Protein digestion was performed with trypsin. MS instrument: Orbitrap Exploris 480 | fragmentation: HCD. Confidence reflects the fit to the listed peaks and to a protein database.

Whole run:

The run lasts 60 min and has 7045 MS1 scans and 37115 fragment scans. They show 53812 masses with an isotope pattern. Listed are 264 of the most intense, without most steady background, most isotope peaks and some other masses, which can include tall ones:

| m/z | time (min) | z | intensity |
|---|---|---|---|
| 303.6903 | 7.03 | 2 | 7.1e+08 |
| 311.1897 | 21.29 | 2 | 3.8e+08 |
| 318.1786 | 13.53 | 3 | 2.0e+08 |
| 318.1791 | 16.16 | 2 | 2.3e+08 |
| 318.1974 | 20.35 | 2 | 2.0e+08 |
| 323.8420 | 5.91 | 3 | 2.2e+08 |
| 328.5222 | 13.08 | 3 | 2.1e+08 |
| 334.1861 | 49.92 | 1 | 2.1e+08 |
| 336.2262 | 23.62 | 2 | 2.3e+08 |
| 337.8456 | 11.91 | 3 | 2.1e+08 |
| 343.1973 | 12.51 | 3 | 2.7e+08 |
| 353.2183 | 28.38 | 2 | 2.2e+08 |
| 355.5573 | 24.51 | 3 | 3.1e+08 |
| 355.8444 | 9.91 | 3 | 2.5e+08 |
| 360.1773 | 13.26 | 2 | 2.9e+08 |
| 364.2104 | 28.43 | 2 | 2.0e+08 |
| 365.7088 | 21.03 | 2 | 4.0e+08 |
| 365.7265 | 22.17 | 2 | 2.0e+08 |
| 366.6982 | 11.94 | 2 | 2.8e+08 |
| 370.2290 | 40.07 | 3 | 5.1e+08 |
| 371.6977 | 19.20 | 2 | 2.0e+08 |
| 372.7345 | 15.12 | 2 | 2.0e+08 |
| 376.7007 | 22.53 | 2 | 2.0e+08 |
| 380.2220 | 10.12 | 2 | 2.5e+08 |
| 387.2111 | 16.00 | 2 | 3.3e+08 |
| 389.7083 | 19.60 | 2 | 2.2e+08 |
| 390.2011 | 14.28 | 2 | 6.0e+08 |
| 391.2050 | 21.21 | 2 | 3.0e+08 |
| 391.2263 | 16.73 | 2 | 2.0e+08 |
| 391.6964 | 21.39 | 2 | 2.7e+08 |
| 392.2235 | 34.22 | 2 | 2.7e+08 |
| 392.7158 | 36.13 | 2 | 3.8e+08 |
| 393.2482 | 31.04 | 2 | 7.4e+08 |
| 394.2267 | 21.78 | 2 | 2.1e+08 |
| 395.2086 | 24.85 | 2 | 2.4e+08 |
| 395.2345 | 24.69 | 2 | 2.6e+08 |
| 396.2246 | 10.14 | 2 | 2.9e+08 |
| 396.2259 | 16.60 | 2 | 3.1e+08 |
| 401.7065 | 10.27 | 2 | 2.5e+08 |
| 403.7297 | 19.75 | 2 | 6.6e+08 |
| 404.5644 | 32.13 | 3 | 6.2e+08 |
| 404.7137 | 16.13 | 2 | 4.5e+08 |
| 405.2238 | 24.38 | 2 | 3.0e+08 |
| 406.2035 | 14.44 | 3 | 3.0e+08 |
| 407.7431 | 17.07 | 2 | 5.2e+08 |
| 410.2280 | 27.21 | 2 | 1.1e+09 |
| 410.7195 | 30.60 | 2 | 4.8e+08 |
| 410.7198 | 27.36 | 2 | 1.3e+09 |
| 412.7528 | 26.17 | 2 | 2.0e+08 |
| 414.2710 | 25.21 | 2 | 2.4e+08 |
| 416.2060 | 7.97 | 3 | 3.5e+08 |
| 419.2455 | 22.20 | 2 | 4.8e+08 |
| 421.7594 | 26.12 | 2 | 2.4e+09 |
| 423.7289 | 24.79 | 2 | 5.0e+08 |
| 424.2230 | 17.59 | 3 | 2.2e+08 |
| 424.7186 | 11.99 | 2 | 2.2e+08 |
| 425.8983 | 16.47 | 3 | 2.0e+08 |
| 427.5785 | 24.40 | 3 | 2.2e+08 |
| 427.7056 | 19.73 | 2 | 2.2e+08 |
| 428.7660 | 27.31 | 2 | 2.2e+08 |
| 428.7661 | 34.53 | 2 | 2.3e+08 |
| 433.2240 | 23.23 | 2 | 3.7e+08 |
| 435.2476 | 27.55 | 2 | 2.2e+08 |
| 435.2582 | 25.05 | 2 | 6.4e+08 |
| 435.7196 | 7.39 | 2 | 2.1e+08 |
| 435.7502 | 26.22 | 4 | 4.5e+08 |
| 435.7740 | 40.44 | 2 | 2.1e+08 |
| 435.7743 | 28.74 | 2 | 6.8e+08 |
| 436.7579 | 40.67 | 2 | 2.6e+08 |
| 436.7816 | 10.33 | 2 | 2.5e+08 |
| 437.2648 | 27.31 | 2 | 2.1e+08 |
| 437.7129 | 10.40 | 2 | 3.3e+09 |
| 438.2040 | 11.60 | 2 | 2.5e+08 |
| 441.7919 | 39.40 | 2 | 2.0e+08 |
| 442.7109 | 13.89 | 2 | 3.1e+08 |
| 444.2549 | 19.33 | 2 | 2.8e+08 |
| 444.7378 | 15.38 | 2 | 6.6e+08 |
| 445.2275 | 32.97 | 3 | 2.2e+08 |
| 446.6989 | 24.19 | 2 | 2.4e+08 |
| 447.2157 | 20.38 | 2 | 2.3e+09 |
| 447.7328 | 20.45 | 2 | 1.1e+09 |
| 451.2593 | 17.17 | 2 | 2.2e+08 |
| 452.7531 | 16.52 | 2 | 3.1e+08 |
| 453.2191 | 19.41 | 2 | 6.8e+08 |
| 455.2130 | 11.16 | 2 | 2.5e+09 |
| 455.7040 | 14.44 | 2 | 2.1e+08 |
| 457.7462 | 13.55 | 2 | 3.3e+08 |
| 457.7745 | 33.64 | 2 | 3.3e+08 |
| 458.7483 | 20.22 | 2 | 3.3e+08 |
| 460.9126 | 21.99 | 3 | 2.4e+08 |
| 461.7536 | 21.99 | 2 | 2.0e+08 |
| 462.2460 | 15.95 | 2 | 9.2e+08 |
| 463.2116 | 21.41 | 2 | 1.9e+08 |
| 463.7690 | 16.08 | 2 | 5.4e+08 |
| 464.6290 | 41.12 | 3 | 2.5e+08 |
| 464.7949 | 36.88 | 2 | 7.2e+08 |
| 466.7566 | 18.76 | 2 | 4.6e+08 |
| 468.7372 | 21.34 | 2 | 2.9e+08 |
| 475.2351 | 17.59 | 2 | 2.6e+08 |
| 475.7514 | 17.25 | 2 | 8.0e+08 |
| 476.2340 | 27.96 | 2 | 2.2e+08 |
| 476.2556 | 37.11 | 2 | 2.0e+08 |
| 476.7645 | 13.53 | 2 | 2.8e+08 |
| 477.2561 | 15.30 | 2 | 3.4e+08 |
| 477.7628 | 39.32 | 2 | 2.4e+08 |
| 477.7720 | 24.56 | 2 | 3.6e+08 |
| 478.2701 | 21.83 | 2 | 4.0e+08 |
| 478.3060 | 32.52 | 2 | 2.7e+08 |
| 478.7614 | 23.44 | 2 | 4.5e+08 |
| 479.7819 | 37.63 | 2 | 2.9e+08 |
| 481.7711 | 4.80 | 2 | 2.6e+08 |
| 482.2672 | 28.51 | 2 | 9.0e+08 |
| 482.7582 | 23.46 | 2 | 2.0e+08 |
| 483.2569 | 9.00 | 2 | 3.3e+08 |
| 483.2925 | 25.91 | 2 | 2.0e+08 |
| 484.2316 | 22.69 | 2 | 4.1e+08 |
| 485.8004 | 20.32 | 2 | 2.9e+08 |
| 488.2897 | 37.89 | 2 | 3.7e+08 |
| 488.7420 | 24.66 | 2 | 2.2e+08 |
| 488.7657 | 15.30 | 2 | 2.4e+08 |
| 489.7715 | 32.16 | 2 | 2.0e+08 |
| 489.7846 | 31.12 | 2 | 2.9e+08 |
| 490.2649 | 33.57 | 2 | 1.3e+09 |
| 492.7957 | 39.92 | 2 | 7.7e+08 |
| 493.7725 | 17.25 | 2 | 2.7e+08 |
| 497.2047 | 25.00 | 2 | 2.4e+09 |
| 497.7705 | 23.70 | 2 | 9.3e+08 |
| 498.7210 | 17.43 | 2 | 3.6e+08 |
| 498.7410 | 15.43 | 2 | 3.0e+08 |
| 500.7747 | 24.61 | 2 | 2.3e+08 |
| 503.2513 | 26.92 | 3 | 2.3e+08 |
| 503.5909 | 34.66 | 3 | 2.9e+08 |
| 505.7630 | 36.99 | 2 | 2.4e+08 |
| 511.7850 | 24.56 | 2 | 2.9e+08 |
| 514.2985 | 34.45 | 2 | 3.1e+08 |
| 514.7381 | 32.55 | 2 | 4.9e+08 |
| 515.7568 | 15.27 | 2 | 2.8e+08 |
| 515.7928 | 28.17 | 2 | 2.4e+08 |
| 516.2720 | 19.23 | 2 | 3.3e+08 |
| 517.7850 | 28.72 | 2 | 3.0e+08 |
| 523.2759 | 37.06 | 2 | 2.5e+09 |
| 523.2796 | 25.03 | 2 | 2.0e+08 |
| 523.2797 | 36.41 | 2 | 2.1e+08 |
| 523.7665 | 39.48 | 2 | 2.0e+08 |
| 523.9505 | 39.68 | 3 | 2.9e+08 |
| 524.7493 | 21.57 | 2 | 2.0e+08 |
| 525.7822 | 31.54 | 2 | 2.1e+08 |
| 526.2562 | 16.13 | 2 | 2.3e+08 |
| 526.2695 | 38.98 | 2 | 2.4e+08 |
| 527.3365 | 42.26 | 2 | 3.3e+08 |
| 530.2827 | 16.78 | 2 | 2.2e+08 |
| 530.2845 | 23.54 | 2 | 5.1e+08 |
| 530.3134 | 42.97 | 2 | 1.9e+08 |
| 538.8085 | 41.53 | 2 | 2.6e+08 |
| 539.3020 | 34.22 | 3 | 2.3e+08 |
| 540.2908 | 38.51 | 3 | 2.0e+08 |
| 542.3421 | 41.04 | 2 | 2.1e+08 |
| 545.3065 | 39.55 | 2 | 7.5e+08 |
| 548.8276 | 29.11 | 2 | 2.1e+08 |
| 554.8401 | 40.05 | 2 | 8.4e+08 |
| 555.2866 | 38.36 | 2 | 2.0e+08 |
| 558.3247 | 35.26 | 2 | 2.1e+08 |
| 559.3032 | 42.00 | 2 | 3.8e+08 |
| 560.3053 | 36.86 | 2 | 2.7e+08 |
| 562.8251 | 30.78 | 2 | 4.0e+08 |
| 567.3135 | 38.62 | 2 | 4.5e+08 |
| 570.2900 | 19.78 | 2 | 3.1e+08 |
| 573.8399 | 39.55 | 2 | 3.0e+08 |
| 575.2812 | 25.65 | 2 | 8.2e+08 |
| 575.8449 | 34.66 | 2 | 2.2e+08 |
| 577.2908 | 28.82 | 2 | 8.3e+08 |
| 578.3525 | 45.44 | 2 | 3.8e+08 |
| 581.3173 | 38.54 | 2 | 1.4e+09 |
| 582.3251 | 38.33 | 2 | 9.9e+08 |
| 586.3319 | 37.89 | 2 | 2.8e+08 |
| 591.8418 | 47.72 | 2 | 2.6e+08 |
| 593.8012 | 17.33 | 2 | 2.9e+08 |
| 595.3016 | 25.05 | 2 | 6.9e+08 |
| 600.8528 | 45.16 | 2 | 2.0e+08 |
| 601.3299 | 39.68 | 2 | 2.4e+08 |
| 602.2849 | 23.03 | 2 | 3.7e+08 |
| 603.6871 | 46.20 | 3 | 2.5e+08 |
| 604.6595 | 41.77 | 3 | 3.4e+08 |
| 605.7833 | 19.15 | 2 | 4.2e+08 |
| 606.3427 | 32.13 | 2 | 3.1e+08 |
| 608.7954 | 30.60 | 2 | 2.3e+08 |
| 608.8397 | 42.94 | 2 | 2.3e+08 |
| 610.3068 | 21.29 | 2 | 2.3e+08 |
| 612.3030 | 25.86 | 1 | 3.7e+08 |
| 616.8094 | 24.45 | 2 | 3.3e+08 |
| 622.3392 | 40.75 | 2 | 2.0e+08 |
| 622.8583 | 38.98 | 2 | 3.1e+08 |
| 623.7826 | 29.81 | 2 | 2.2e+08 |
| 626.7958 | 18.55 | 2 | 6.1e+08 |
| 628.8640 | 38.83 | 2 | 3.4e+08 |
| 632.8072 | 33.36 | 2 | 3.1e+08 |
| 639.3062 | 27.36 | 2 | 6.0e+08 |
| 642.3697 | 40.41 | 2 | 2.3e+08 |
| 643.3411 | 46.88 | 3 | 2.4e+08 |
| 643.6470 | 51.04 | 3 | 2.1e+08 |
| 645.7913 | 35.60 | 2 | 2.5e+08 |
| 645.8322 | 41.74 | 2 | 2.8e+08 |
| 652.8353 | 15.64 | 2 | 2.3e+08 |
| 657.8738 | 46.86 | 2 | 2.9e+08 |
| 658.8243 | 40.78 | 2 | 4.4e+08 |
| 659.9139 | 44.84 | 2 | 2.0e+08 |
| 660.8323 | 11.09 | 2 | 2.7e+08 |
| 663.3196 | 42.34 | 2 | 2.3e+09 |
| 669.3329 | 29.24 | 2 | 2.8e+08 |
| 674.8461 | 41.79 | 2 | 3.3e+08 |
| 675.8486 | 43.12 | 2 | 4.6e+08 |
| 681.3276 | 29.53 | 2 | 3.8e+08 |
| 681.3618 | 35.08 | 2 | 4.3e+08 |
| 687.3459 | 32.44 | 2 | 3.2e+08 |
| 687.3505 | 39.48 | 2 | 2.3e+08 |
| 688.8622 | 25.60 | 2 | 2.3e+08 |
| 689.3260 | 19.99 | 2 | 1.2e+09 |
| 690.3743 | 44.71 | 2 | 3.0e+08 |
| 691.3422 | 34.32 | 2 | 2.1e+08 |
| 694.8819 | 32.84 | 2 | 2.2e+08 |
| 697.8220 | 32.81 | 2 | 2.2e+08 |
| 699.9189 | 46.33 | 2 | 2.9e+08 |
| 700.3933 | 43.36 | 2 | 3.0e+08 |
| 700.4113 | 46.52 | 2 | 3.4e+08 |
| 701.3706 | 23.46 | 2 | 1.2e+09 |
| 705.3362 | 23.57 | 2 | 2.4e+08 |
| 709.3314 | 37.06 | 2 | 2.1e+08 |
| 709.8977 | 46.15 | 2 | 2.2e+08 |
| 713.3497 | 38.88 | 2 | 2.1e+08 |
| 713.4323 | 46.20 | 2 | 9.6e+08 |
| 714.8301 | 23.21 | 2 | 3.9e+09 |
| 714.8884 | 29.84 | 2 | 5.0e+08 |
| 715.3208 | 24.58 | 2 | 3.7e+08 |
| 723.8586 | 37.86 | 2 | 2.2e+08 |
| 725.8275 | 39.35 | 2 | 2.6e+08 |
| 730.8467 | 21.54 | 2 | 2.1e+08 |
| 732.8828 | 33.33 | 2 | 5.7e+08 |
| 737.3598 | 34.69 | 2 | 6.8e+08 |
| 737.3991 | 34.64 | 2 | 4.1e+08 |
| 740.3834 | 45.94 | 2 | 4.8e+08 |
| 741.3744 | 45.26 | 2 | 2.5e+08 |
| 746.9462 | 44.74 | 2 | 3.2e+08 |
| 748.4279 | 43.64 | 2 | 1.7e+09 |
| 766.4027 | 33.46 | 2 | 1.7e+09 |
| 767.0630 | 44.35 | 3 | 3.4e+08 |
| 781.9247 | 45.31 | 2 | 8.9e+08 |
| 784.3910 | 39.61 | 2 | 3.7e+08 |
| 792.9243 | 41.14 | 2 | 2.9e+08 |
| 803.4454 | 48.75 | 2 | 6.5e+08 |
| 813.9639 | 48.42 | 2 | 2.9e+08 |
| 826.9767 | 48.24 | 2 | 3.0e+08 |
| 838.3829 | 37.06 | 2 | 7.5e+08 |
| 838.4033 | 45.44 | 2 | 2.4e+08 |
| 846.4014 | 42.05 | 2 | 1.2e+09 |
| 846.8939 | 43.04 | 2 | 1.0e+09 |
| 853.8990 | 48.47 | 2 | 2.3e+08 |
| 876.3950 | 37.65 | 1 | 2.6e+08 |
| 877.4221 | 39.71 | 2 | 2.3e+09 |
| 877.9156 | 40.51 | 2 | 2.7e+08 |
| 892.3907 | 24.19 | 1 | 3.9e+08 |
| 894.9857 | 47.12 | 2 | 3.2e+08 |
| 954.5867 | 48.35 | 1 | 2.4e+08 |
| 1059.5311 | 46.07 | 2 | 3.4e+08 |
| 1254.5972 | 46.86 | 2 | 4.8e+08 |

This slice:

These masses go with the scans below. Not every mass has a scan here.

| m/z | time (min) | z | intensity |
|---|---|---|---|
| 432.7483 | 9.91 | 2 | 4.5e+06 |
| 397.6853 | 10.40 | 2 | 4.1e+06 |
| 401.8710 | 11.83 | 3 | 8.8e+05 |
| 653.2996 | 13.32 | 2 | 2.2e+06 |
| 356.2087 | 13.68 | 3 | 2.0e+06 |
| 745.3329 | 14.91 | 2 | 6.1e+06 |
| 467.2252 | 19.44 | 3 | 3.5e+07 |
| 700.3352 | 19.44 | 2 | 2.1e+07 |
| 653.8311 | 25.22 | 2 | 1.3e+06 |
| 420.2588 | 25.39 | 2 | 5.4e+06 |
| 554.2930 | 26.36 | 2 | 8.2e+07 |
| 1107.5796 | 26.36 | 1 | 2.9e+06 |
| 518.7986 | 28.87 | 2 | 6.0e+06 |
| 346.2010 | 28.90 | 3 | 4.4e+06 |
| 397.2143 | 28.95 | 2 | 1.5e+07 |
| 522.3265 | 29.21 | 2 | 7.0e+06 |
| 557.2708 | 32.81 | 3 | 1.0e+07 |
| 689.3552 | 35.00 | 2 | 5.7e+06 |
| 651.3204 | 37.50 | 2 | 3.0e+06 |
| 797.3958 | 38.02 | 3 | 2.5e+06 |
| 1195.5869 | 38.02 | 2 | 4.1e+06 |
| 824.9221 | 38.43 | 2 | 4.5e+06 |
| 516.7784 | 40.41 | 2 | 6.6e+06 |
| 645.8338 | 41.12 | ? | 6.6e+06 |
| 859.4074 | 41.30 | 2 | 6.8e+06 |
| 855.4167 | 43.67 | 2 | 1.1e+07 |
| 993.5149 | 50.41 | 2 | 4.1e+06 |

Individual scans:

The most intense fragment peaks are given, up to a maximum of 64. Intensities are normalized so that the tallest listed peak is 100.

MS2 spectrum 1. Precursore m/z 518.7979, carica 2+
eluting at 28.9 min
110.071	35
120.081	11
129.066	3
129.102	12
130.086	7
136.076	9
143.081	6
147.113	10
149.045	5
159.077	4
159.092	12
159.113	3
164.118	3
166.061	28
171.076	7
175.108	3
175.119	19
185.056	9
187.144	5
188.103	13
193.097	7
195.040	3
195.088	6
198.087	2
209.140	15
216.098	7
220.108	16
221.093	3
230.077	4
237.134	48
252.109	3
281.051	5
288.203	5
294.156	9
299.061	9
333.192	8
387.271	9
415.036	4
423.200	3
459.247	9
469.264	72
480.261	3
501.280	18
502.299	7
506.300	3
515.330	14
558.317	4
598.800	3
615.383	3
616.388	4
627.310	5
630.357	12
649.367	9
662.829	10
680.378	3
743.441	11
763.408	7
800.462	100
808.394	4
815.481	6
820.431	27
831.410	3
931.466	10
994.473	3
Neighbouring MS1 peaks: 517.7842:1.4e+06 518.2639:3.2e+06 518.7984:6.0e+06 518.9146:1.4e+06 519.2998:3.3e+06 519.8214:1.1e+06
Peptide: VHGIDLINR (prob. 98%)
Marked peaks:
110.071	immonium H
175.119	y(1)+
195.088	internal HG
209.140	a(2)+
237.134	b(2)+
294.156	b(3)+
423.200	internal HGID
469.264	y(8)++
515.330	y(4)+
630.357	y(5)+
743.441	y(6)+
800.462	y(7)+
Probable second peptide in the scan: NTGNFDVIR (2+, m/z 518.26): b(2)+ 216.098, y(2)+ 288.203, y(3)+ 387.271, y(4)+ 502.299, y(5)+ 649.367, y(6)+ 763.408, y(7)+ 820.431

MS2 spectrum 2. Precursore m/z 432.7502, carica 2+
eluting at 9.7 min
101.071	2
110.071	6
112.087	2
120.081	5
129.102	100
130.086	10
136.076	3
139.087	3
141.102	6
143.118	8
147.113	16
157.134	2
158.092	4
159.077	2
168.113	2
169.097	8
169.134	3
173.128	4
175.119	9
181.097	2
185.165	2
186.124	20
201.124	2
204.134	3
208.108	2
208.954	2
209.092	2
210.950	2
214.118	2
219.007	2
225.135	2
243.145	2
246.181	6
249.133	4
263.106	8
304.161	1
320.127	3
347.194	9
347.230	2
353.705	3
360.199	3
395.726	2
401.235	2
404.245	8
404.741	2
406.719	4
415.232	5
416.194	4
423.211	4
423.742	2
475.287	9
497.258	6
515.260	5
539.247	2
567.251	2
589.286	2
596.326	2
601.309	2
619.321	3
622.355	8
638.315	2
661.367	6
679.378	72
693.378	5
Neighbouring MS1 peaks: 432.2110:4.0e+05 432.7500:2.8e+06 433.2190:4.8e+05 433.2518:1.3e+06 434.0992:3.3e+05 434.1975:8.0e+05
Peptide: GKGFAGTVK (prob. 99%)
Marked peaks:
120.081	immonium F
129.102	y(1)-H2O+
130.086	y(1)-NH3+
147.113	y(1)+
159.077	internal GT
168.113	b(2)-H2O+
169.097	b(2)-NH3+
173.128	internal TV-CO
186.124	b(2)+
201.124	internal TV
225.135	b(3)-H2O+
243.145	b(3)+
246.181	y(2)+
347.230	y(3)+
395.726	y(8)-NH3++
423.742	precursor-H2O++
475.287	y(5)+
601.309	b(7)-H2O+
619.321	b(7)+
622.355	y(6)+
661.367	y(7)-H2O+
679.378	y(7)+

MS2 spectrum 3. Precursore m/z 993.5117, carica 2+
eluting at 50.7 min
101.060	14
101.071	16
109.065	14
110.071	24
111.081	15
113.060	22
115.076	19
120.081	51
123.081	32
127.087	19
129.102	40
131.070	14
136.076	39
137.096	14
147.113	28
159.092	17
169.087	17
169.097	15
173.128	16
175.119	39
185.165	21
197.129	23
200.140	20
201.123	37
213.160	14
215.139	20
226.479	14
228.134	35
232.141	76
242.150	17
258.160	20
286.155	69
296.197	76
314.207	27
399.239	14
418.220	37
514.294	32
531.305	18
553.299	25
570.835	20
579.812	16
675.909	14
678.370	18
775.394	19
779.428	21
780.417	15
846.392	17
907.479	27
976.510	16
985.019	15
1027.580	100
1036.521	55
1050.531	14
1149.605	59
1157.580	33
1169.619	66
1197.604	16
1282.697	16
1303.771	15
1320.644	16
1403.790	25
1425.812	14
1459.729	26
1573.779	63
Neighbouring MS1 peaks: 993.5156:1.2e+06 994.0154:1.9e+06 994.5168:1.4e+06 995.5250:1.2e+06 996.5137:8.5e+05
Peptide: no peptide assigned

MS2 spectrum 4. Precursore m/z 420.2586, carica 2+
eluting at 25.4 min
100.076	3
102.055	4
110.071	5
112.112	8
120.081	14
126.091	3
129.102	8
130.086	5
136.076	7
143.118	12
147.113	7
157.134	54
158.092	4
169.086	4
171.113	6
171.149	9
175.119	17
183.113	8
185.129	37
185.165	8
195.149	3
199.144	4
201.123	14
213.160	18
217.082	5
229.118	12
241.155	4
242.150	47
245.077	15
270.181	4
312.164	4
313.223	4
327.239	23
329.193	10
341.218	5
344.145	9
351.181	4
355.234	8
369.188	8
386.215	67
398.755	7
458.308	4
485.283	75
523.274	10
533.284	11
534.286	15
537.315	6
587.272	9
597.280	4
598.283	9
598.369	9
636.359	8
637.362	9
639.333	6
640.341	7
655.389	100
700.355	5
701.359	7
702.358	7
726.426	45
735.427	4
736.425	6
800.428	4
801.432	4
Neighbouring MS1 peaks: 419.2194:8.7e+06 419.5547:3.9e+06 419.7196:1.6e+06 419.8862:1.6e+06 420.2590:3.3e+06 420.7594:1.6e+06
Peptide: LAGLVGPGR (prob. 99%)
Marked peaks:
143.118	internal GL-CO
157.134	a(2)+
158.092	y(1)-NH3+
171.113	internal GL
175.119	y(1)+
185.129	b(2)+
185.165	internal LV-CO
213.160	internal LV
242.150	b(3)+
270.181	internal GLV
312.164	y(3)-NH3+
327.239	a(4)+
329.193	y(3)+
341.218	internal AGLV
355.234	b(4)+
369.188	y(4)-NH3+
386.215	y(4)+
485.283	y(5)+
598.369	y(6)+
655.389	y(7)+
726.426	y(8)+

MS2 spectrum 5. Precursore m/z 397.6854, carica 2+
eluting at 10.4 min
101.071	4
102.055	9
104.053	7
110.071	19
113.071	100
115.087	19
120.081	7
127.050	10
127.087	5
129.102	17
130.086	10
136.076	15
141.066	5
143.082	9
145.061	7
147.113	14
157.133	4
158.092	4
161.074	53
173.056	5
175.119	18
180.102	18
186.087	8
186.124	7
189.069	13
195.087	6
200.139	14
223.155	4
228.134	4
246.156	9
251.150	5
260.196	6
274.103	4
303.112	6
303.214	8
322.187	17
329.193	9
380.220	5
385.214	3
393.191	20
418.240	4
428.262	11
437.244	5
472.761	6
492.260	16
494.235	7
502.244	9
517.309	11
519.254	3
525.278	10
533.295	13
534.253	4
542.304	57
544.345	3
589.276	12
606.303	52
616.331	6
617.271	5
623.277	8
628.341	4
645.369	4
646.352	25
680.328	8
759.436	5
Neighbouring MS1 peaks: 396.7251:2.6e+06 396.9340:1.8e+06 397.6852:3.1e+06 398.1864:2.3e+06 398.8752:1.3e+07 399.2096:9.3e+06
Peptide: GMNVM[+15.9949]AR (prob. 85%); or GMNVMSR (prob. 15%)
More than one sequence is compatible with the scan.
Marked peaks (first sequence):
104.053	immonium M
158.092	y(1)-NH3+
161.074	a(2)+
175.119	y(1)+
189.069	b(2)+
246.156	y(2)+
303.112	b(3)+
329.193	y(3)-CH4SO+
393.191	y(3)+
428.262	y(4)-CH4SO+
492.260	y(4)+
542.304	y(5)-CH4SO+
589.276	y(5)-NH3+
606.303	y(5)+

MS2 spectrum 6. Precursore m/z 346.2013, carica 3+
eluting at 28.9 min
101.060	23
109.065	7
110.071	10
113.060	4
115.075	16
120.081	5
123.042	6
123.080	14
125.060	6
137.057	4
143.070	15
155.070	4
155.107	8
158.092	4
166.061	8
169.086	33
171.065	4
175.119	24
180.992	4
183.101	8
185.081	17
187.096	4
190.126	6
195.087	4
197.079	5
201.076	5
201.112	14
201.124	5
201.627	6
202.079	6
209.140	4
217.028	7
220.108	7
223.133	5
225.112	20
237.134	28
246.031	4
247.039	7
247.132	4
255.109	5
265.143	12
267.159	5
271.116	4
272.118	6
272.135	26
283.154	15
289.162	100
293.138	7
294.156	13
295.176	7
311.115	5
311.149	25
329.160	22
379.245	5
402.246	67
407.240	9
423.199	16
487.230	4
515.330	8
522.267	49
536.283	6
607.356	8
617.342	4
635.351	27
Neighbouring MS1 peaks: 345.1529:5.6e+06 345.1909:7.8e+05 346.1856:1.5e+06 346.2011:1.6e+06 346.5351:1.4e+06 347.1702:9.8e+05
Same neutral mass as scan 1, in a different charge state and at about the same time. Recurring here: that scan's b(2)+, b(3)+, y(1)+ and y(4)+.
Peptide: VHGIDLINR (prob. 99%)
Marked peaks:
110.071	immonium H
158.092	y(1)-NH3+
175.119	y(1)+
195.087	internal HG
201.627	y(3)++
209.140	a(2)+
237.134	b(2)+
272.135	y(2)-NH3+
289.162	y(2)+
294.156	b(3)+
379.245	a(4)+
402.246	y(3)+
407.240	b(4)+
423.199	internal HGID
515.330	y(4)+
522.267	b(5)+
607.356	a(6)+
617.342	b(6)-H2O+
635.351	b(6)+

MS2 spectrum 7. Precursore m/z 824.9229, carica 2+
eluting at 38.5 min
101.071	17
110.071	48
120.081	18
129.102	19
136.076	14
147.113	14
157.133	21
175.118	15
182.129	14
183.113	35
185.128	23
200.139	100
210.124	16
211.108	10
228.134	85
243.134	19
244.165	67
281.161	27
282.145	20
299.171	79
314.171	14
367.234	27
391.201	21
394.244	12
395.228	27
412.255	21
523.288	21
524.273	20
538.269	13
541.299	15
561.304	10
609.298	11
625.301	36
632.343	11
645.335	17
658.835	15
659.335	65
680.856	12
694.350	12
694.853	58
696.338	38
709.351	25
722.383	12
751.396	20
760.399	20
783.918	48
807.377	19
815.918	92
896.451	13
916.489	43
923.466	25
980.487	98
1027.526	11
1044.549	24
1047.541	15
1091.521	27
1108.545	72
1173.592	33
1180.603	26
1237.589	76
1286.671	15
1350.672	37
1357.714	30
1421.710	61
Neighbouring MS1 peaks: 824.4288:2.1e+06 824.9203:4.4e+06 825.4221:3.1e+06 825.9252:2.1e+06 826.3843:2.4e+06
Peptide: QVALEQGVQASFM[+15.9949]PK (prob. 99%)
Marked peaks:
101.071	a(1)+
120.081	immonium F
129.102	y(1)-H2O+
147.113	y(1)+
157.133	internal AL-CO
185.128	internal AL
200.139	a(2)+
210.124	b(2)-H2O+
211.108	b(2)-NH3+
228.134	b(2)+
243.134	internal LE
244.165	y(2)+
281.161	b(3)-H2O+
282.145	b(3)-NH3+
299.171	b(3)+
314.171	internal ALE
391.201	y(3)+
394.244	b(4)-H2O+
395.228	b(4)-NH3+
412.255	b(4)+
523.288	b(5)-H2O+
524.273	b(5)-NH3+
538.269	y(4)+
541.299	b(5)+
561.304	y(5)-CH4SO+
625.301	y(5)+
632.343	y(6)-CH4SO+
696.338	y(6)+
709.351	b(7)-NH3+
760.399	y(7)-CH4SO+
807.377	y(7)-NH3+
815.918	precursor-H2O++
916.489	y(9)-CH4SO+
923.466	y(8)+
980.487	y(9)+
1044.549	y(10)-CH4SO+
1091.521	y(10)-NH3+
1108.545	y(10)+
1173.592	y(11)-CH4SO+
1237.589	y(11)+
1286.671	y(12)-CH4SO+
1350.672	y(12)+
1357.714	y(13)-CH4SO+
1421.710	y(13)+

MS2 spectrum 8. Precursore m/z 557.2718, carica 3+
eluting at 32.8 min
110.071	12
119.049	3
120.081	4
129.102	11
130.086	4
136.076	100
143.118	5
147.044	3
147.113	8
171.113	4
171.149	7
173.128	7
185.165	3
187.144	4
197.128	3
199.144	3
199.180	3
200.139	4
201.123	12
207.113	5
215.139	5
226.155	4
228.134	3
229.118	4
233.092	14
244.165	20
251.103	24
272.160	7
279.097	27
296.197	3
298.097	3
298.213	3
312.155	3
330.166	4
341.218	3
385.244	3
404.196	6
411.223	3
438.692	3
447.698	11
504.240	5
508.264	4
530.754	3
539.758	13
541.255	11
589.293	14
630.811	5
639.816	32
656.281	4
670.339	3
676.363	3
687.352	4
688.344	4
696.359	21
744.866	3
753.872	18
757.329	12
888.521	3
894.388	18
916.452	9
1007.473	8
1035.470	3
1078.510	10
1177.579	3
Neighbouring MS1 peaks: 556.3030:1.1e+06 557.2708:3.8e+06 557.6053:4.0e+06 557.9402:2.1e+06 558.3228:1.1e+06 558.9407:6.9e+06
Peptide: YDITVALHTDHC[+57.0215]PK (prob. 99%)
Marked peaks:
110.071	immonium H
129.102	y(1)-H2O+
130.086	y(1)-NH3+
136.076	immonium Y
143.118	internal VA-CO
147.113	y(1)+
171.113	internal VA
173.128	internal TV-CO
187.144	internal IT-CO
197.128	internal IT-H2O
201.123	internal TV
215.139	internal IT
226.155	y(2)-H2O+
229.118	internal DI
244.165	y(2)+
251.103	a(2)+
272.160	internal TVA
279.097	b(2)+
298.097	internal HC[+57.0215]
312.155	internal DIT-H2O
330.166	internal DIT
385.244	internal ITVA
404.196	y(3)+
438.692	y(7)-H2O++
447.698	y(7)++
504.240	y(8)++
530.754	y(9)-H2O++
539.758	y(9)++
541.255	y(4)+
589.293	y(10)++
630.811	y(11)-H2O++
639.816	y(11)++
656.281	y(5)+
687.352	y(12)-H2O++
696.359	y(12)++
744.866	y(13)-H2O++
753.872	y(13)++
757.329	y(6)+
894.388	y(7)+
1007.473	y(8)+
1078.510	y(9)+
1177.579	y(10)+

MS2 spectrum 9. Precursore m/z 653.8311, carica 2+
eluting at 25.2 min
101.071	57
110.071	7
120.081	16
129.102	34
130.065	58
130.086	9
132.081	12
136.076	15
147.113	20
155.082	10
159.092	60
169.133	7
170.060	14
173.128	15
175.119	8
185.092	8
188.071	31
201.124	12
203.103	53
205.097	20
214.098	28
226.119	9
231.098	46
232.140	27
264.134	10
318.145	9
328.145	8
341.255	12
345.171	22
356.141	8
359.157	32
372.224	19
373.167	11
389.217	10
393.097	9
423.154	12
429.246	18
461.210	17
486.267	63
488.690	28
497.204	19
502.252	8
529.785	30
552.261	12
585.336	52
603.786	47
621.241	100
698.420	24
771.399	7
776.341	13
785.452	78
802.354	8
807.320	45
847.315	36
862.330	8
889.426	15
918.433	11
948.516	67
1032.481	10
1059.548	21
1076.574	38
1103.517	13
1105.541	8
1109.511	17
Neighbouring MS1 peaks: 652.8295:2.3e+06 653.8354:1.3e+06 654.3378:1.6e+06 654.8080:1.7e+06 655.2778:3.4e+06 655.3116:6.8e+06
Peptide: TEQYSIVGGPQK (prob. 90%)
Marked peaks:
101.071	immonium Q
129.102	y(1)-H2O+
130.086	y(1)-NH3+
136.076	immonium Y
147.113	y(1)+
203.103	a(2)+
231.098	b(2)+
359.157	b(3)+
372.224	y(3)+
429.246	y(4)+
486.267	y(5)+
529.785	y(10)-H2O++
585.336	y(6)+
698.420	y(7)+
785.452	y(8)+
948.516	y(9)+
1059.548	y(10)-NH3+
1076.574	y(10)+
Probable second peptide in the scan: VPGYLEEEGANK (2+, m/z 653.32): y(4)+ 389.217, y(7)+ 776.341, y(8)+ 889.426, y(10)+ 1109.511

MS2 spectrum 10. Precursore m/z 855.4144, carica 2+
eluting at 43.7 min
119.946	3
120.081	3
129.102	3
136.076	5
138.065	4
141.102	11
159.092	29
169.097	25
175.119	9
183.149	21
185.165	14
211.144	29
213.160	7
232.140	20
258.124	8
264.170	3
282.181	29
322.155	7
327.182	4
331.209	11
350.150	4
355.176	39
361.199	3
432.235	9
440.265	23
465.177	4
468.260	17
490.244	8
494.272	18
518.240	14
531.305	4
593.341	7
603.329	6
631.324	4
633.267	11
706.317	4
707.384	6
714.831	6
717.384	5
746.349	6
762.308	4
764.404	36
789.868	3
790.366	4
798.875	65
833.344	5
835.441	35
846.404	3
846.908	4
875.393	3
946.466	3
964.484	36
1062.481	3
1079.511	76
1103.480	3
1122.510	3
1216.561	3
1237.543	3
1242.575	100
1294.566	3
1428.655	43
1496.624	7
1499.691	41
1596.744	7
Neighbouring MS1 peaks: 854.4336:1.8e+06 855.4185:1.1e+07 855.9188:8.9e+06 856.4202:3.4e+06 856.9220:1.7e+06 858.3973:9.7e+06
Peptide: IPAWYDEAGNVYVGR (prob. 99%)
Marked peaks:
136.076	immonium Y
141.102	internal PA-CO
159.092	immonium W
169.097	internal PA
175.119	y(1)+
183.149	a(2)+
211.144	b(2)+
232.140	y(2)+
258.124	internal AW
264.170	b(3)-H2O+
282.181	b(3)+
322.155	internal WY-CO
331.209	y(3)+
350.150	internal WY
355.176	internal PAW
440.265	a(4)+
465.177	internal WYD
468.260	b(4)+
494.272	y(4)+
518.240	internal PAWY
593.341	y(5)+
603.329	a(5)+
631.324	b(5)+
633.267	internal PAWYD
706.317	y(12)-NH3++
707.384	y(6)+
714.831	y(12)++
746.349	b(6)+
762.308	internal PAWYDE
764.404	y(7)+
789.868	y(14)-H2O++
790.366	y(14)-NH3++
798.875	y(14)++
835.441	y(8)+
846.404	precursor-H2O++
846.908	precursor-NH3++
875.393	b(7)+
946.466	y(9)-H2O+
964.484	y(9)+
1062.481	y(10)-NH3+
1079.511	y(10)+
1216.561	b(11)+
1242.575	y(11)+
1428.655	y(12)+
1499.691	y(13)+
1596.744	y(14)+

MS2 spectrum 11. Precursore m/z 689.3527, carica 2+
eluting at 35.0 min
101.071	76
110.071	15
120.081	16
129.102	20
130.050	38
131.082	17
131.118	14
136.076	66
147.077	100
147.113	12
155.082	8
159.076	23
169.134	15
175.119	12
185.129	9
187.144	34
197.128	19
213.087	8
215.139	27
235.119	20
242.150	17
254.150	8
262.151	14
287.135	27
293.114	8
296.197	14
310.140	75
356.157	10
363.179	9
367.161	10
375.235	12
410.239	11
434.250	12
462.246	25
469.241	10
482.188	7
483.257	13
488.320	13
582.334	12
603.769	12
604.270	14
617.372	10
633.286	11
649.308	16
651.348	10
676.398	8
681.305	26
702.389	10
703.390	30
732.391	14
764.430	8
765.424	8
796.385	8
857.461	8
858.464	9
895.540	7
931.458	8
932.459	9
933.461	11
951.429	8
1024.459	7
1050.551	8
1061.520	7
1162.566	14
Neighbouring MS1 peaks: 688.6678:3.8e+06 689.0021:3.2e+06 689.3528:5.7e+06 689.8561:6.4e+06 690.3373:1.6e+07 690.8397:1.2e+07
Peptide: SAQPVVNTGTLYQ (prob. 99%)
Marked peaks:
101.071	immonium Q
130.050	y(1)-NH3+
131.082	a(2)+
136.076	immonium Y
147.077	y(1)+
159.076	b(2)+
287.135	b(3)+
293.114	y(2)-NH3+
296.197	internal PVV
310.140	y(2)+
367.161	b(4)-NH3+
410.239	internal PVVN
483.257	b(5)+
796.385	y(7)+
1050.551	b(11)-H2O+
Probable second peptide in the scan: IQPHAGVPGPDDM[+15.9949]DELLSR (3+, m/z 688.33): y(1)+ 175.119, b(2)+ 242.150, y(2)+ 262.151, y(3)+ 375.235, y(4)+ 488.320, b(7)+ 703.390, y(6)+ 732.391, b(9)+ 857.461

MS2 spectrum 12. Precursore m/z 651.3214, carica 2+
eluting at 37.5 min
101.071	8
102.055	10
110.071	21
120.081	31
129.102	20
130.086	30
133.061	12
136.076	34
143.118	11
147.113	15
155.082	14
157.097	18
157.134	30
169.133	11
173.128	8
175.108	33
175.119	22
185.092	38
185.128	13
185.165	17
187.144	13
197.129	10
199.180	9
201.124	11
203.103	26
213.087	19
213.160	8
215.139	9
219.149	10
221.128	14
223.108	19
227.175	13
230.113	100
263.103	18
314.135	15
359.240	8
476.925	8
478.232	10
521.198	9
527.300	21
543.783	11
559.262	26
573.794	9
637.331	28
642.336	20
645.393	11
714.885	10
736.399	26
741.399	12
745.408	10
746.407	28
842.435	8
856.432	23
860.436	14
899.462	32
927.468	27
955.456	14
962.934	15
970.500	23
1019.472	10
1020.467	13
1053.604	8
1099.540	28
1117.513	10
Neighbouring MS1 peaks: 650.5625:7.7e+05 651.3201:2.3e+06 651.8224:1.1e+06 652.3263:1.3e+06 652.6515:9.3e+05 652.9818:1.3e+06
Peptide: TTEAYVYDAIR (prob. 99%)
Marked peaks:
102.055	immonium E
136.076	immonium Y
175.108	a(2)+
175.119	y(1)+
185.092	b(2)-H2O+
203.103	b(2)+
314.135	b(3)-H2O+
359.240	y(3)+
637.331	y(5)+
736.399	y(6)+
899.462	y(7)+
970.500	y(8)+
1099.540	y(9)+
Probable second peptide in the scan: FDIADVNANPAR (2+, m/z 651.82): b(2)+ 263.103, y(6)+ 642.336, y(7)+ 741.399, y(8)+ 856.432, y(9)+ 927.468

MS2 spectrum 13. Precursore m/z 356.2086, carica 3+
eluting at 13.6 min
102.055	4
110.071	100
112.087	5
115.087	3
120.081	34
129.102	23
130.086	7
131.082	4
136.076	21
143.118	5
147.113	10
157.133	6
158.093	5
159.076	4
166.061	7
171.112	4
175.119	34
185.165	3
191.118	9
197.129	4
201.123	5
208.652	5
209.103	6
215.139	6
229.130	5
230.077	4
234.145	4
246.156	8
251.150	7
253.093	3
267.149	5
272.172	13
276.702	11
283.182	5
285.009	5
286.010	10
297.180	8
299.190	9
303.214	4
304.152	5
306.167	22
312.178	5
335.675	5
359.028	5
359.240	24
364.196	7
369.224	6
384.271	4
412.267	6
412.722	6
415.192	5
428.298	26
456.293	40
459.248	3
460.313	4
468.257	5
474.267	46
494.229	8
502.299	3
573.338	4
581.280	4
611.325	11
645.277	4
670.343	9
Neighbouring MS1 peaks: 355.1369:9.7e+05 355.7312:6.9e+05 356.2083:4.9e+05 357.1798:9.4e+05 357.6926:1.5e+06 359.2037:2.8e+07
Peptide: RVTVHDIAR (prob. 99%)
Marked peaks:
110.071	immonium H
112.087	immonium R-NH3
120.081	b(2)-NH3++
158.093	y(1)-NH3+
175.119	y(1)+
201.123	internal VT
229.130	y(2)-NH3+
246.156	y(2)+
253.093	internal HD
297.180	b(5)++
306.167	y(5)++
359.240	y(3)+
428.298	a(4)+
456.293	b(4)+
474.267	y(4)+
611.325	y(5)+

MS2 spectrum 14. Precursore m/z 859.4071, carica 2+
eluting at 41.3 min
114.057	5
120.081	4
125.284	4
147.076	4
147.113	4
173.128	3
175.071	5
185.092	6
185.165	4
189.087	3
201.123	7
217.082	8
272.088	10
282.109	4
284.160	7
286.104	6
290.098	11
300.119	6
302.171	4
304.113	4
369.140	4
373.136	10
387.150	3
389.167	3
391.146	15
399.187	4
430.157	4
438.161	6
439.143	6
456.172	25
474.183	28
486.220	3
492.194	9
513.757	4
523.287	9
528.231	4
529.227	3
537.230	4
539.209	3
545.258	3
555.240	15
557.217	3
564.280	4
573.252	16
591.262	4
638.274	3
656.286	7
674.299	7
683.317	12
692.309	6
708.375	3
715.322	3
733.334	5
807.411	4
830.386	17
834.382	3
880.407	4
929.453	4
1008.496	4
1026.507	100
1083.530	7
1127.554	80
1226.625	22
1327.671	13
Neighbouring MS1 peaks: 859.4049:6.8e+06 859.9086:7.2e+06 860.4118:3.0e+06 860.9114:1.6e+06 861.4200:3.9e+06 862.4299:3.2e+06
Peptide: SSDTTVTPVFC[+57.0215]GTAFK (prob. 99%)
Marked peaks:
120.081	immonium F
147.076	a(2)+
147.113	y(1)+
173.128	internal TV-CO
175.071	b(2)+
189.087	internal DT-CO
201.123	internal TV
217.082	internal DT
272.088	b(3)-H2O+
284.160	internal TTV-H2O
286.104	internal SDT-H2O
290.098	b(3)+
302.171	internal TTV
304.113	internal SDT
373.136	b(4)-H2O+
391.146	b(4)+
474.183	b(5)-H2O+
492.194	b(5)+
513.757	y(9)++
523.287	y(5)+
564.280	y(10)++
573.252	b(6)-H2O+
591.262	b(6)+
674.299	b(7)-H2O+
683.317	y(6)+
692.309	b(7)+
830.386	y(7)+
929.453	y(8)+
1008.496	y(9)-H2O+
1026.507	y(9)+
1127.554	y(10)+
1226.625	y(11)+
1327.671	y(12)+

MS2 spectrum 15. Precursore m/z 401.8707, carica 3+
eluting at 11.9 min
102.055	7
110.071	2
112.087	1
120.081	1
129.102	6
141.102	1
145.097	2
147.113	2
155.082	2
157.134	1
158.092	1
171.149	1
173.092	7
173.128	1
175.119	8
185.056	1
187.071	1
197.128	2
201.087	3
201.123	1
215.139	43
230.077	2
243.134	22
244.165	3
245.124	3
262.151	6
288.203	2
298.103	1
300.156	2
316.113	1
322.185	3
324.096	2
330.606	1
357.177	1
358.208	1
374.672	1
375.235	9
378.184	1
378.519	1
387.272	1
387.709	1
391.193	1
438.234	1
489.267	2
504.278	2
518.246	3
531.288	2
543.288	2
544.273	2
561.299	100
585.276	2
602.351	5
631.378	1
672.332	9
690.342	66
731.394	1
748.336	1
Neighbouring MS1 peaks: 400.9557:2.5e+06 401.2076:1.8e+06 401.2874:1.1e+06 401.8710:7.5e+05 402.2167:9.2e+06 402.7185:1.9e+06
Peptide: DNVTDKNELR (prob. 90%)
Marked peaks:
102.055	immonium E
112.087	immonium R-NH3
158.092	y(1)-NH3+
175.119	y(1)+
230.077	b(2)+
288.203	y(2)+
387.709	y(6)++
438.234	y(7)++
531.288	y(4)+

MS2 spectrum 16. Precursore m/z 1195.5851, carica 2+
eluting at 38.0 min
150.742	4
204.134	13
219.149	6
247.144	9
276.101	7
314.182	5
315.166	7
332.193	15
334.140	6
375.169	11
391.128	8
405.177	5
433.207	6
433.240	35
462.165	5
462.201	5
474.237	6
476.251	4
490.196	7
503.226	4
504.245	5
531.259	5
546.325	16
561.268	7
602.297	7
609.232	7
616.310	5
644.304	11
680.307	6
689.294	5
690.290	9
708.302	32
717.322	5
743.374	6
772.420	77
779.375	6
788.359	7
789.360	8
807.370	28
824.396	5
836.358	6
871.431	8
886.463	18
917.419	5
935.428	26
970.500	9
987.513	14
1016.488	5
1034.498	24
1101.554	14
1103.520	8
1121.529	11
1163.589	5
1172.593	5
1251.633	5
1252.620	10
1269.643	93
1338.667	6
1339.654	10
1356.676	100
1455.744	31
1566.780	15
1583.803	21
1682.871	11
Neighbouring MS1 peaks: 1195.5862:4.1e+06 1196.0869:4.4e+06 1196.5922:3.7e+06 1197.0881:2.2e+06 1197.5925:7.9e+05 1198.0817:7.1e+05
Peptide: VFADAGM[+15.9949]VQVSPANTNPELTQGK (prob. 99%)
Marked peaks:
204.134	y(2)+
219.149	a(2)+
247.144	b(2)+
276.101	internal AGM[+15.9949]
314.182	y(3)-H2O+
315.166	y(3)-NH3+
332.193	y(3)+
334.140	internal FAD
375.169	internal M[+15.9949]VQ
391.128	internal DAGM[+15.9949]
405.177	internal FADA
433.207	b(4)+
433.240	y(4)+
474.237	internal M[+15.9949]VQV
476.251	a(5)+
504.245	b(5)+
546.325	y(5)+
561.268	b(6)+
644.304	b(7)-CH4SO+
680.307	a(7)+
690.290	b(7)-H2O+
708.302	b(7)+
743.374	b(8)-CH4SO+
772.420	y(7)+
779.375	a(8)+
789.360	b(8)-H2O+
807.370	b(8)+
871.431	b(9)-CH4SO+
886.463	y(8)+
917.419	b(9)-H2O+
935.428	b(9)+
970.500	b(10)-CH4SO+
987.513	y(9)+
1016.488	b(10)-H2O+
1034.498	b(10)+
1101.554	y(10)+
1103.520	b(11)-H2O+
1121.529	b(11)+
1163.589	precursor-CH4SO++
1172.593	y(11)+
1251.633	y(12)-H2O+
1252.620	y(12)-NH3+
1269.643	y(12)+
1338.667	y(13)-H2O+
1339.654	y(13)-NH3+
1356.676	y(13)+
1455.744	y(14)+
1566.780	y(15)-NH3+
1583.803	y(15)+
1682.871	y(16)+

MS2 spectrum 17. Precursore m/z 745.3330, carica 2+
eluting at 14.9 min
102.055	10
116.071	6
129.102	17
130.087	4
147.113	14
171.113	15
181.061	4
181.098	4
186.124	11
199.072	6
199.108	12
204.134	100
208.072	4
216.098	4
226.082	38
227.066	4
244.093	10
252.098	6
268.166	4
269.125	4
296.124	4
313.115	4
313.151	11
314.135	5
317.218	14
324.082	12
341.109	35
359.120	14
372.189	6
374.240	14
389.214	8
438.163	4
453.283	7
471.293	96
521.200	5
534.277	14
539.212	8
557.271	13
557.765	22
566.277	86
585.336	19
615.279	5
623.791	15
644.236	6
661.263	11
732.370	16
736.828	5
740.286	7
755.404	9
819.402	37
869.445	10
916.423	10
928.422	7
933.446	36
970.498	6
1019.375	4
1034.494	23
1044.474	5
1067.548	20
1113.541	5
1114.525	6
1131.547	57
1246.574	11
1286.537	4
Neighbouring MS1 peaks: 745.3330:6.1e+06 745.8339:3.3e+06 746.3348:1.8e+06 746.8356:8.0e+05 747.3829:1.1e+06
Peptide: ENDPTNSM[+15.9949]NPGIGK (prob. 99%)
Marked peaks:
102.055	a(1)+
129.102	y(1)-H2O+
130.087	y(1)-NH3+
147.113	y(1)+
171.113	internal GI
181.098	internal PT-H2O
186.124	y(2)-H2O+
199.108	internal PT
204.134	y(2)+
216.098	a(2)+
226.082	b(2)-H2O+
227.066	b(2)-NH3+
244.093	b(2)+
268.166	internal PGI
269.125	internal NPG
296.124	internal DPT-H2O
313.151	internal PTN
314.135	internal DPT
317.218	y(3)+
341.109	b(3)-H2O+
359.120	b(3)+
374.240	y(4)+
438.163	b(4)-H2O+
471.293	y(5)+
534.277	y(11)-CH4SO++
539.212	b(5)-H2O+
557.271	y(11)-H2O++
557.765	y(11)-NH3++
566.277	y(11)++
585.336	y(6)+
615.279	y(12)-NH3++
623.791	y(12)++
661.263	internal PTNSM[+15.9949]N
732.370	y(7)+
740.286	b(7)-H2O+
755.404	y(8)-CH4SO+
819.402	y(8)+
869.445	y(9)-CH4SO+
916.423	y(9)-NH3+
933.446	y(9)+
970.498	y(10)-CH4SO+
1019.375	b(9)+
1034.494	y(10)+
1067.548	y(11)-CH4SO+
1113.541	y(11)-H2O+
1114.525	y(11)-NH3+
1131.547	y(11)+
1246.574	y(12)+
1286.537	b(12)+

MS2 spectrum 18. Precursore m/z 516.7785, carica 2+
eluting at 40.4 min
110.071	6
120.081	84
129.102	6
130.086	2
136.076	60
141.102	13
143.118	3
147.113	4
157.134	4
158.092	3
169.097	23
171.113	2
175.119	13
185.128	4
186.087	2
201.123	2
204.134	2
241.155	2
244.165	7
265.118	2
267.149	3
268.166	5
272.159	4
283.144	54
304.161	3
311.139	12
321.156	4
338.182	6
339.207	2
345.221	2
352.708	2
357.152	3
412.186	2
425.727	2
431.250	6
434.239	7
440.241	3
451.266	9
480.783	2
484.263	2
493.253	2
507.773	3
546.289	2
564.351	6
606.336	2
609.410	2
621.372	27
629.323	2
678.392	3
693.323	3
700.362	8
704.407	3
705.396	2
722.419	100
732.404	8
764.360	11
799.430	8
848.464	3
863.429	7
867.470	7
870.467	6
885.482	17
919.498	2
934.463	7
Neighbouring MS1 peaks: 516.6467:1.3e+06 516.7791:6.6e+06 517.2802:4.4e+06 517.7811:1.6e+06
Peptide: FYTGLIYR (prob. 99%)
Marked peaks:
120.081	immonium F
136.076	immonium Y
143.118	internal GL-CO
158.092	y(1)-NH3+
171.113	internal GL
175.119	y(1)+
265.118	internal YT
272.159	internal TGL
283.144	a(2)+
311.139	b(2)+
321.156	y(2)-NH3+
338.182	y(2)+
352.708	y(6)-H2O++
412.186	b(3)+
434.239	y(3)-NH3+
451.266	y(3)+
507.773	precursor-H2O++
564.351	y(4)+
621.372	y(5)+
704.407	y(6)-H2O+
705.396	y(6)-NH3+
722.419	y(6)+
867.470	y(7)-H2O+
885.482	y(7)+

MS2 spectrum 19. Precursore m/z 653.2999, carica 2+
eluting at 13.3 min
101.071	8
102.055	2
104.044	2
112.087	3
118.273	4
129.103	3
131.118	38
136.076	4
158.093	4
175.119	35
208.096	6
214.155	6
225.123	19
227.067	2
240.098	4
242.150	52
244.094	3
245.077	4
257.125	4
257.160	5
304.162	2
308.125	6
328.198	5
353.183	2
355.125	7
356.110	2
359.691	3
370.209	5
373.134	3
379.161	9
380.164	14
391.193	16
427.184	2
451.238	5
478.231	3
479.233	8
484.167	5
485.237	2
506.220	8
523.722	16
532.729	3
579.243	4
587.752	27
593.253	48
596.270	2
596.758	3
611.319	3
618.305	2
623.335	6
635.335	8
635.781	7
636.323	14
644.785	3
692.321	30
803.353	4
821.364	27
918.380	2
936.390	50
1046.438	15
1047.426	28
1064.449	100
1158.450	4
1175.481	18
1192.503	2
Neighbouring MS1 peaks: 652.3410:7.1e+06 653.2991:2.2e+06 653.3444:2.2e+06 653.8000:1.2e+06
Peptide: LQQDEVSDSER (prob. 99%)
Marked peaks:
101.071	immonium Q
102.055	immonium E
112.087	immonium R-NH3
158.093	y(1)-NH3+
175.119	y(1)+
214.155	a(2)+
225.123	b(2)-NH3+
227.067	internal DE-H2O
242.150	b(2)+
244.094	internal QD
245.077	internal DE
257.125	internal QQ
304.162	y(2)+
353.183	b(3)-NH3+
355.125	internal QDE-H2O
370.209	b(3)+
373.134	internal QDE
391.193	y(3)+
485.237	b(4)+
506.220	y(4)+
523.722	y(9)-H2O++
532.729	y(9)++
587.752	y(10)-H2O++
593.253	y(5)+
596.270	b(5)-H2O+
596.758	y(10)++
644.785	precursor-NH3++
692.321	y(6)+
803.353	y(7)-H2O+
821.364	y(7)+
918.380	y(8)-H2O+
936.390	y(8)+
1046.438	y(9)-H2O+
1047.426	y(9)-NH3+
1064.449	y(9)+
1175.481	y(10)-NH3+
1192.503	y(10)+

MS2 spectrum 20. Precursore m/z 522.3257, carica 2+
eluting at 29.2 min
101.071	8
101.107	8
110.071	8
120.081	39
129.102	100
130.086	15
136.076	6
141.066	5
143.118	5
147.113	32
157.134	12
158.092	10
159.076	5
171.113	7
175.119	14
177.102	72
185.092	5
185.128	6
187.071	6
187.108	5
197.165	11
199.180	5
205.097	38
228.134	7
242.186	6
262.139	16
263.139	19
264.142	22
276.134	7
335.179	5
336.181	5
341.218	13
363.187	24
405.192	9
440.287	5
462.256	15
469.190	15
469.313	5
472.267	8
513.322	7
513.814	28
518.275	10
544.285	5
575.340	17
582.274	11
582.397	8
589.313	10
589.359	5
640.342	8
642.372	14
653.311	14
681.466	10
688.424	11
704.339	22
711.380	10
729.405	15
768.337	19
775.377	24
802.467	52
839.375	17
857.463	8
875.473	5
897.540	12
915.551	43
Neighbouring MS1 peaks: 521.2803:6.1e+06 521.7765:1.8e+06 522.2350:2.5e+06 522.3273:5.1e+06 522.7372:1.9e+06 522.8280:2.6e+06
Peptide: KLNLLVTDK (prob. 99%)
Marked peaks:
101.107	a(1)+
129.102	y(1)-H2O+
130.086	y(1)-NH3+
147.113	y(1)+
242.186	b(2)+
262.139	y(2)+
341.218	internal LNL
363.187	y(3)+
440.287	internal NLLV
462.256	y(4)+
469.313	b(4)+
513.322	precursor-H2O++
513.814	precursor-NH3++
575.340	y(5)+
582.397	b(5)+
681.466	b(6)+
688.424	y(6)+
802.467	y(7)+
897.540	b(8)+
915.551	y(8)+
Probable second peptide in the scan: GFADAIM[+15.9949]M[+15.9949]R (2+, m/z 522.24): y(1)+ 175.119, b(2)+ 205.097, b(3)+ 276.134, y(3)+ 469.190, y(4)+ 582.274, y(5)+ 653.311, y(6)+ 768.337, y(7)+ 839.375

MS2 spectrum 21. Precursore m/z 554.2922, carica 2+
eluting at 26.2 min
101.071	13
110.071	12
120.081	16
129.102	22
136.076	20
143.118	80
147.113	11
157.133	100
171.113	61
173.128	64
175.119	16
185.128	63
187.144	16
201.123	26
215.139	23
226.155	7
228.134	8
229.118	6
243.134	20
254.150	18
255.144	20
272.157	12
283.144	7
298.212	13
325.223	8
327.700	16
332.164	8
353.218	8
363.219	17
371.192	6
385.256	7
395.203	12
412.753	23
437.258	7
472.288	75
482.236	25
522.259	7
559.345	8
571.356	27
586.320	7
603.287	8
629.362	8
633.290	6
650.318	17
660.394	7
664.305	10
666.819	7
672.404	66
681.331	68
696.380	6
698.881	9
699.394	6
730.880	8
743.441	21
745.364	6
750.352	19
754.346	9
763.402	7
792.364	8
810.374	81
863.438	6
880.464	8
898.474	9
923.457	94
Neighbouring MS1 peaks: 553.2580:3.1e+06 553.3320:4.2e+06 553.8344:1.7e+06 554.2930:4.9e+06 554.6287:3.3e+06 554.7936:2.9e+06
Peptide: AILEQASGYR (prob. 99%)
Marked peaks:
101.071	immonium Q
136.076	immonium Y
157.133	a(2)+
175.119	y(1)+
185.128	b(2)+
298.212	b(3)+
332.164	y(6)-H2O++
371.192	internal LEQ
395.203	y(3)+
482.236	y(4)+
664.305	y(6)-NH3+
681.331	y(6)+
792.364	y(7)-H2O+
810.374	y(7)+
923.457	y(8)+
Probable second peptide in the scan: SLNRPAGTTIQDM[+15.9949]IK (3+, m/z 554.29): y(1)+ 147.113, b(2)+ 201.123, y(4)+ 522.259, y(5)+ 650.318, b(7)+ 696.380, y(6)+ 763.402, b(9)+ 898.474

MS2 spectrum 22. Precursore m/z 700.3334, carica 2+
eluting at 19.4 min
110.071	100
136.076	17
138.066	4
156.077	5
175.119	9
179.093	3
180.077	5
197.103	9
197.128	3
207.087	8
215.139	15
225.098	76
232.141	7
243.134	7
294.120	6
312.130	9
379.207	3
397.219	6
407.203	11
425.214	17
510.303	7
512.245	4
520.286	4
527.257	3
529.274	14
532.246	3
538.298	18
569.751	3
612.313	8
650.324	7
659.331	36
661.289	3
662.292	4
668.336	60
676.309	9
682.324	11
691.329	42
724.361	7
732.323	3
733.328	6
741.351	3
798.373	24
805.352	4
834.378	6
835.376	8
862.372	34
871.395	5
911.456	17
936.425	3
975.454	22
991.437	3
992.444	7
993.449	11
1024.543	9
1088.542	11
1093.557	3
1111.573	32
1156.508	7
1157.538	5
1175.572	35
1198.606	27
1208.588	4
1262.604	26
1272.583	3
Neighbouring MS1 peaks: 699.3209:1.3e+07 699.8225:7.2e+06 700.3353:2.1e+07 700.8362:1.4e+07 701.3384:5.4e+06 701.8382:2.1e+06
Peptide: HSSLLGEM[+15.9949]PQER (prob. 99%)
Marked peaks:
110.071	immonium H
175.119	y(1)+
197.103	a(2)+
207.087	b(2)-H2O+
225.098	b(2)+
294.120	b(3)-H2O+
312.130	b(3)+
397.219	a(4)+
407.203	b(4)-H2O+
425.214	b(4)+
510.303	a(5)+
512.245	y(4)-NH3+
520.286	b(5)-H2O+
529.274	y(4)+
538.298	b(5)+
612.313	y(5)-CH4SO+
668.336	precursor-CH4SO++
676.309	y(5)+
691.329	precursor-H2O++
724.361	b(7)+
741.351	y(6)-CH4SO+
798.373	y(7)-CH4SO+
805.352	y(6)+
862.372	y(7)+
871.395	b(8)+
911.456	y(8)-CH4SO+
975.454	y(8)+
1024.543	y(9)-CH4SO+
1088.542	y(9)+
1111.573	y(10)-CH4SO+
1175.572	y(10)+
1198.606	y(11)-CH4SO+
1262.604	y(11)+

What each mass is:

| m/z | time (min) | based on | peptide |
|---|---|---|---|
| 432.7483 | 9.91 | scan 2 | GKGFAGTVK |
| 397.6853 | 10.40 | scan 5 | GMNVM[+15.9949]AR |
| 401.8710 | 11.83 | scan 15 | DNVTDKNELR |
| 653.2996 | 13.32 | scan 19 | LQQDEVSDSER |
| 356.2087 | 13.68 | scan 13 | RVTVHDIAR |
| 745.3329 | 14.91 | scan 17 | ENDPTNSM[+15.9949]NPGIGK |
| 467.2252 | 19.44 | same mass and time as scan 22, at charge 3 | HSSLLGEM[+15.9949]PQER |
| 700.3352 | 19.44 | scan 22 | HSSLLGEM[+15.9949]PQER |
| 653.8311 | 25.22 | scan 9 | TEQYSIVGGPQK |
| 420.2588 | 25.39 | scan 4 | LAGLVGPGR |
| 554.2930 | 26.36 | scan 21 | AILEQASGYR |
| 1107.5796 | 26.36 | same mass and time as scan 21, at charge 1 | AILEQASGYR |
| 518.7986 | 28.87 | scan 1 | VHGIDLINR |
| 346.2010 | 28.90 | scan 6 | VHGIDLINR |
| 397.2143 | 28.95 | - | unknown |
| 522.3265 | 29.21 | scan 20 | KLNLLVTDK |
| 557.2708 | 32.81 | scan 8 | YDITVALHTDHC[+57.0215]PK |
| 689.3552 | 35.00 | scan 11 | SAQPVVNTGTLYQ |
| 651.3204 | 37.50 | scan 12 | TTEAYVYDAIR |
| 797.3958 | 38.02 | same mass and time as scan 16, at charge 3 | VFADAGM[+15.9949]VQVSPANTNPELTQGK |
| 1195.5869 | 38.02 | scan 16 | VFADAGM[+15.9949]VQVSPANTNPELTQGK |
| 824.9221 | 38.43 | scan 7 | QVALEQGVQASFM[+15.9949]PK |
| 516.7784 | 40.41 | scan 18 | FYTGLIYR |
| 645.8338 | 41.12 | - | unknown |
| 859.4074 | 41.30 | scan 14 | SSDTTVTPVFC[+57.0215]GTAFK |
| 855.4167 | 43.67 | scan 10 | IPAWYDEAGNVYVGR |
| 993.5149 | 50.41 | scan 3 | unknown |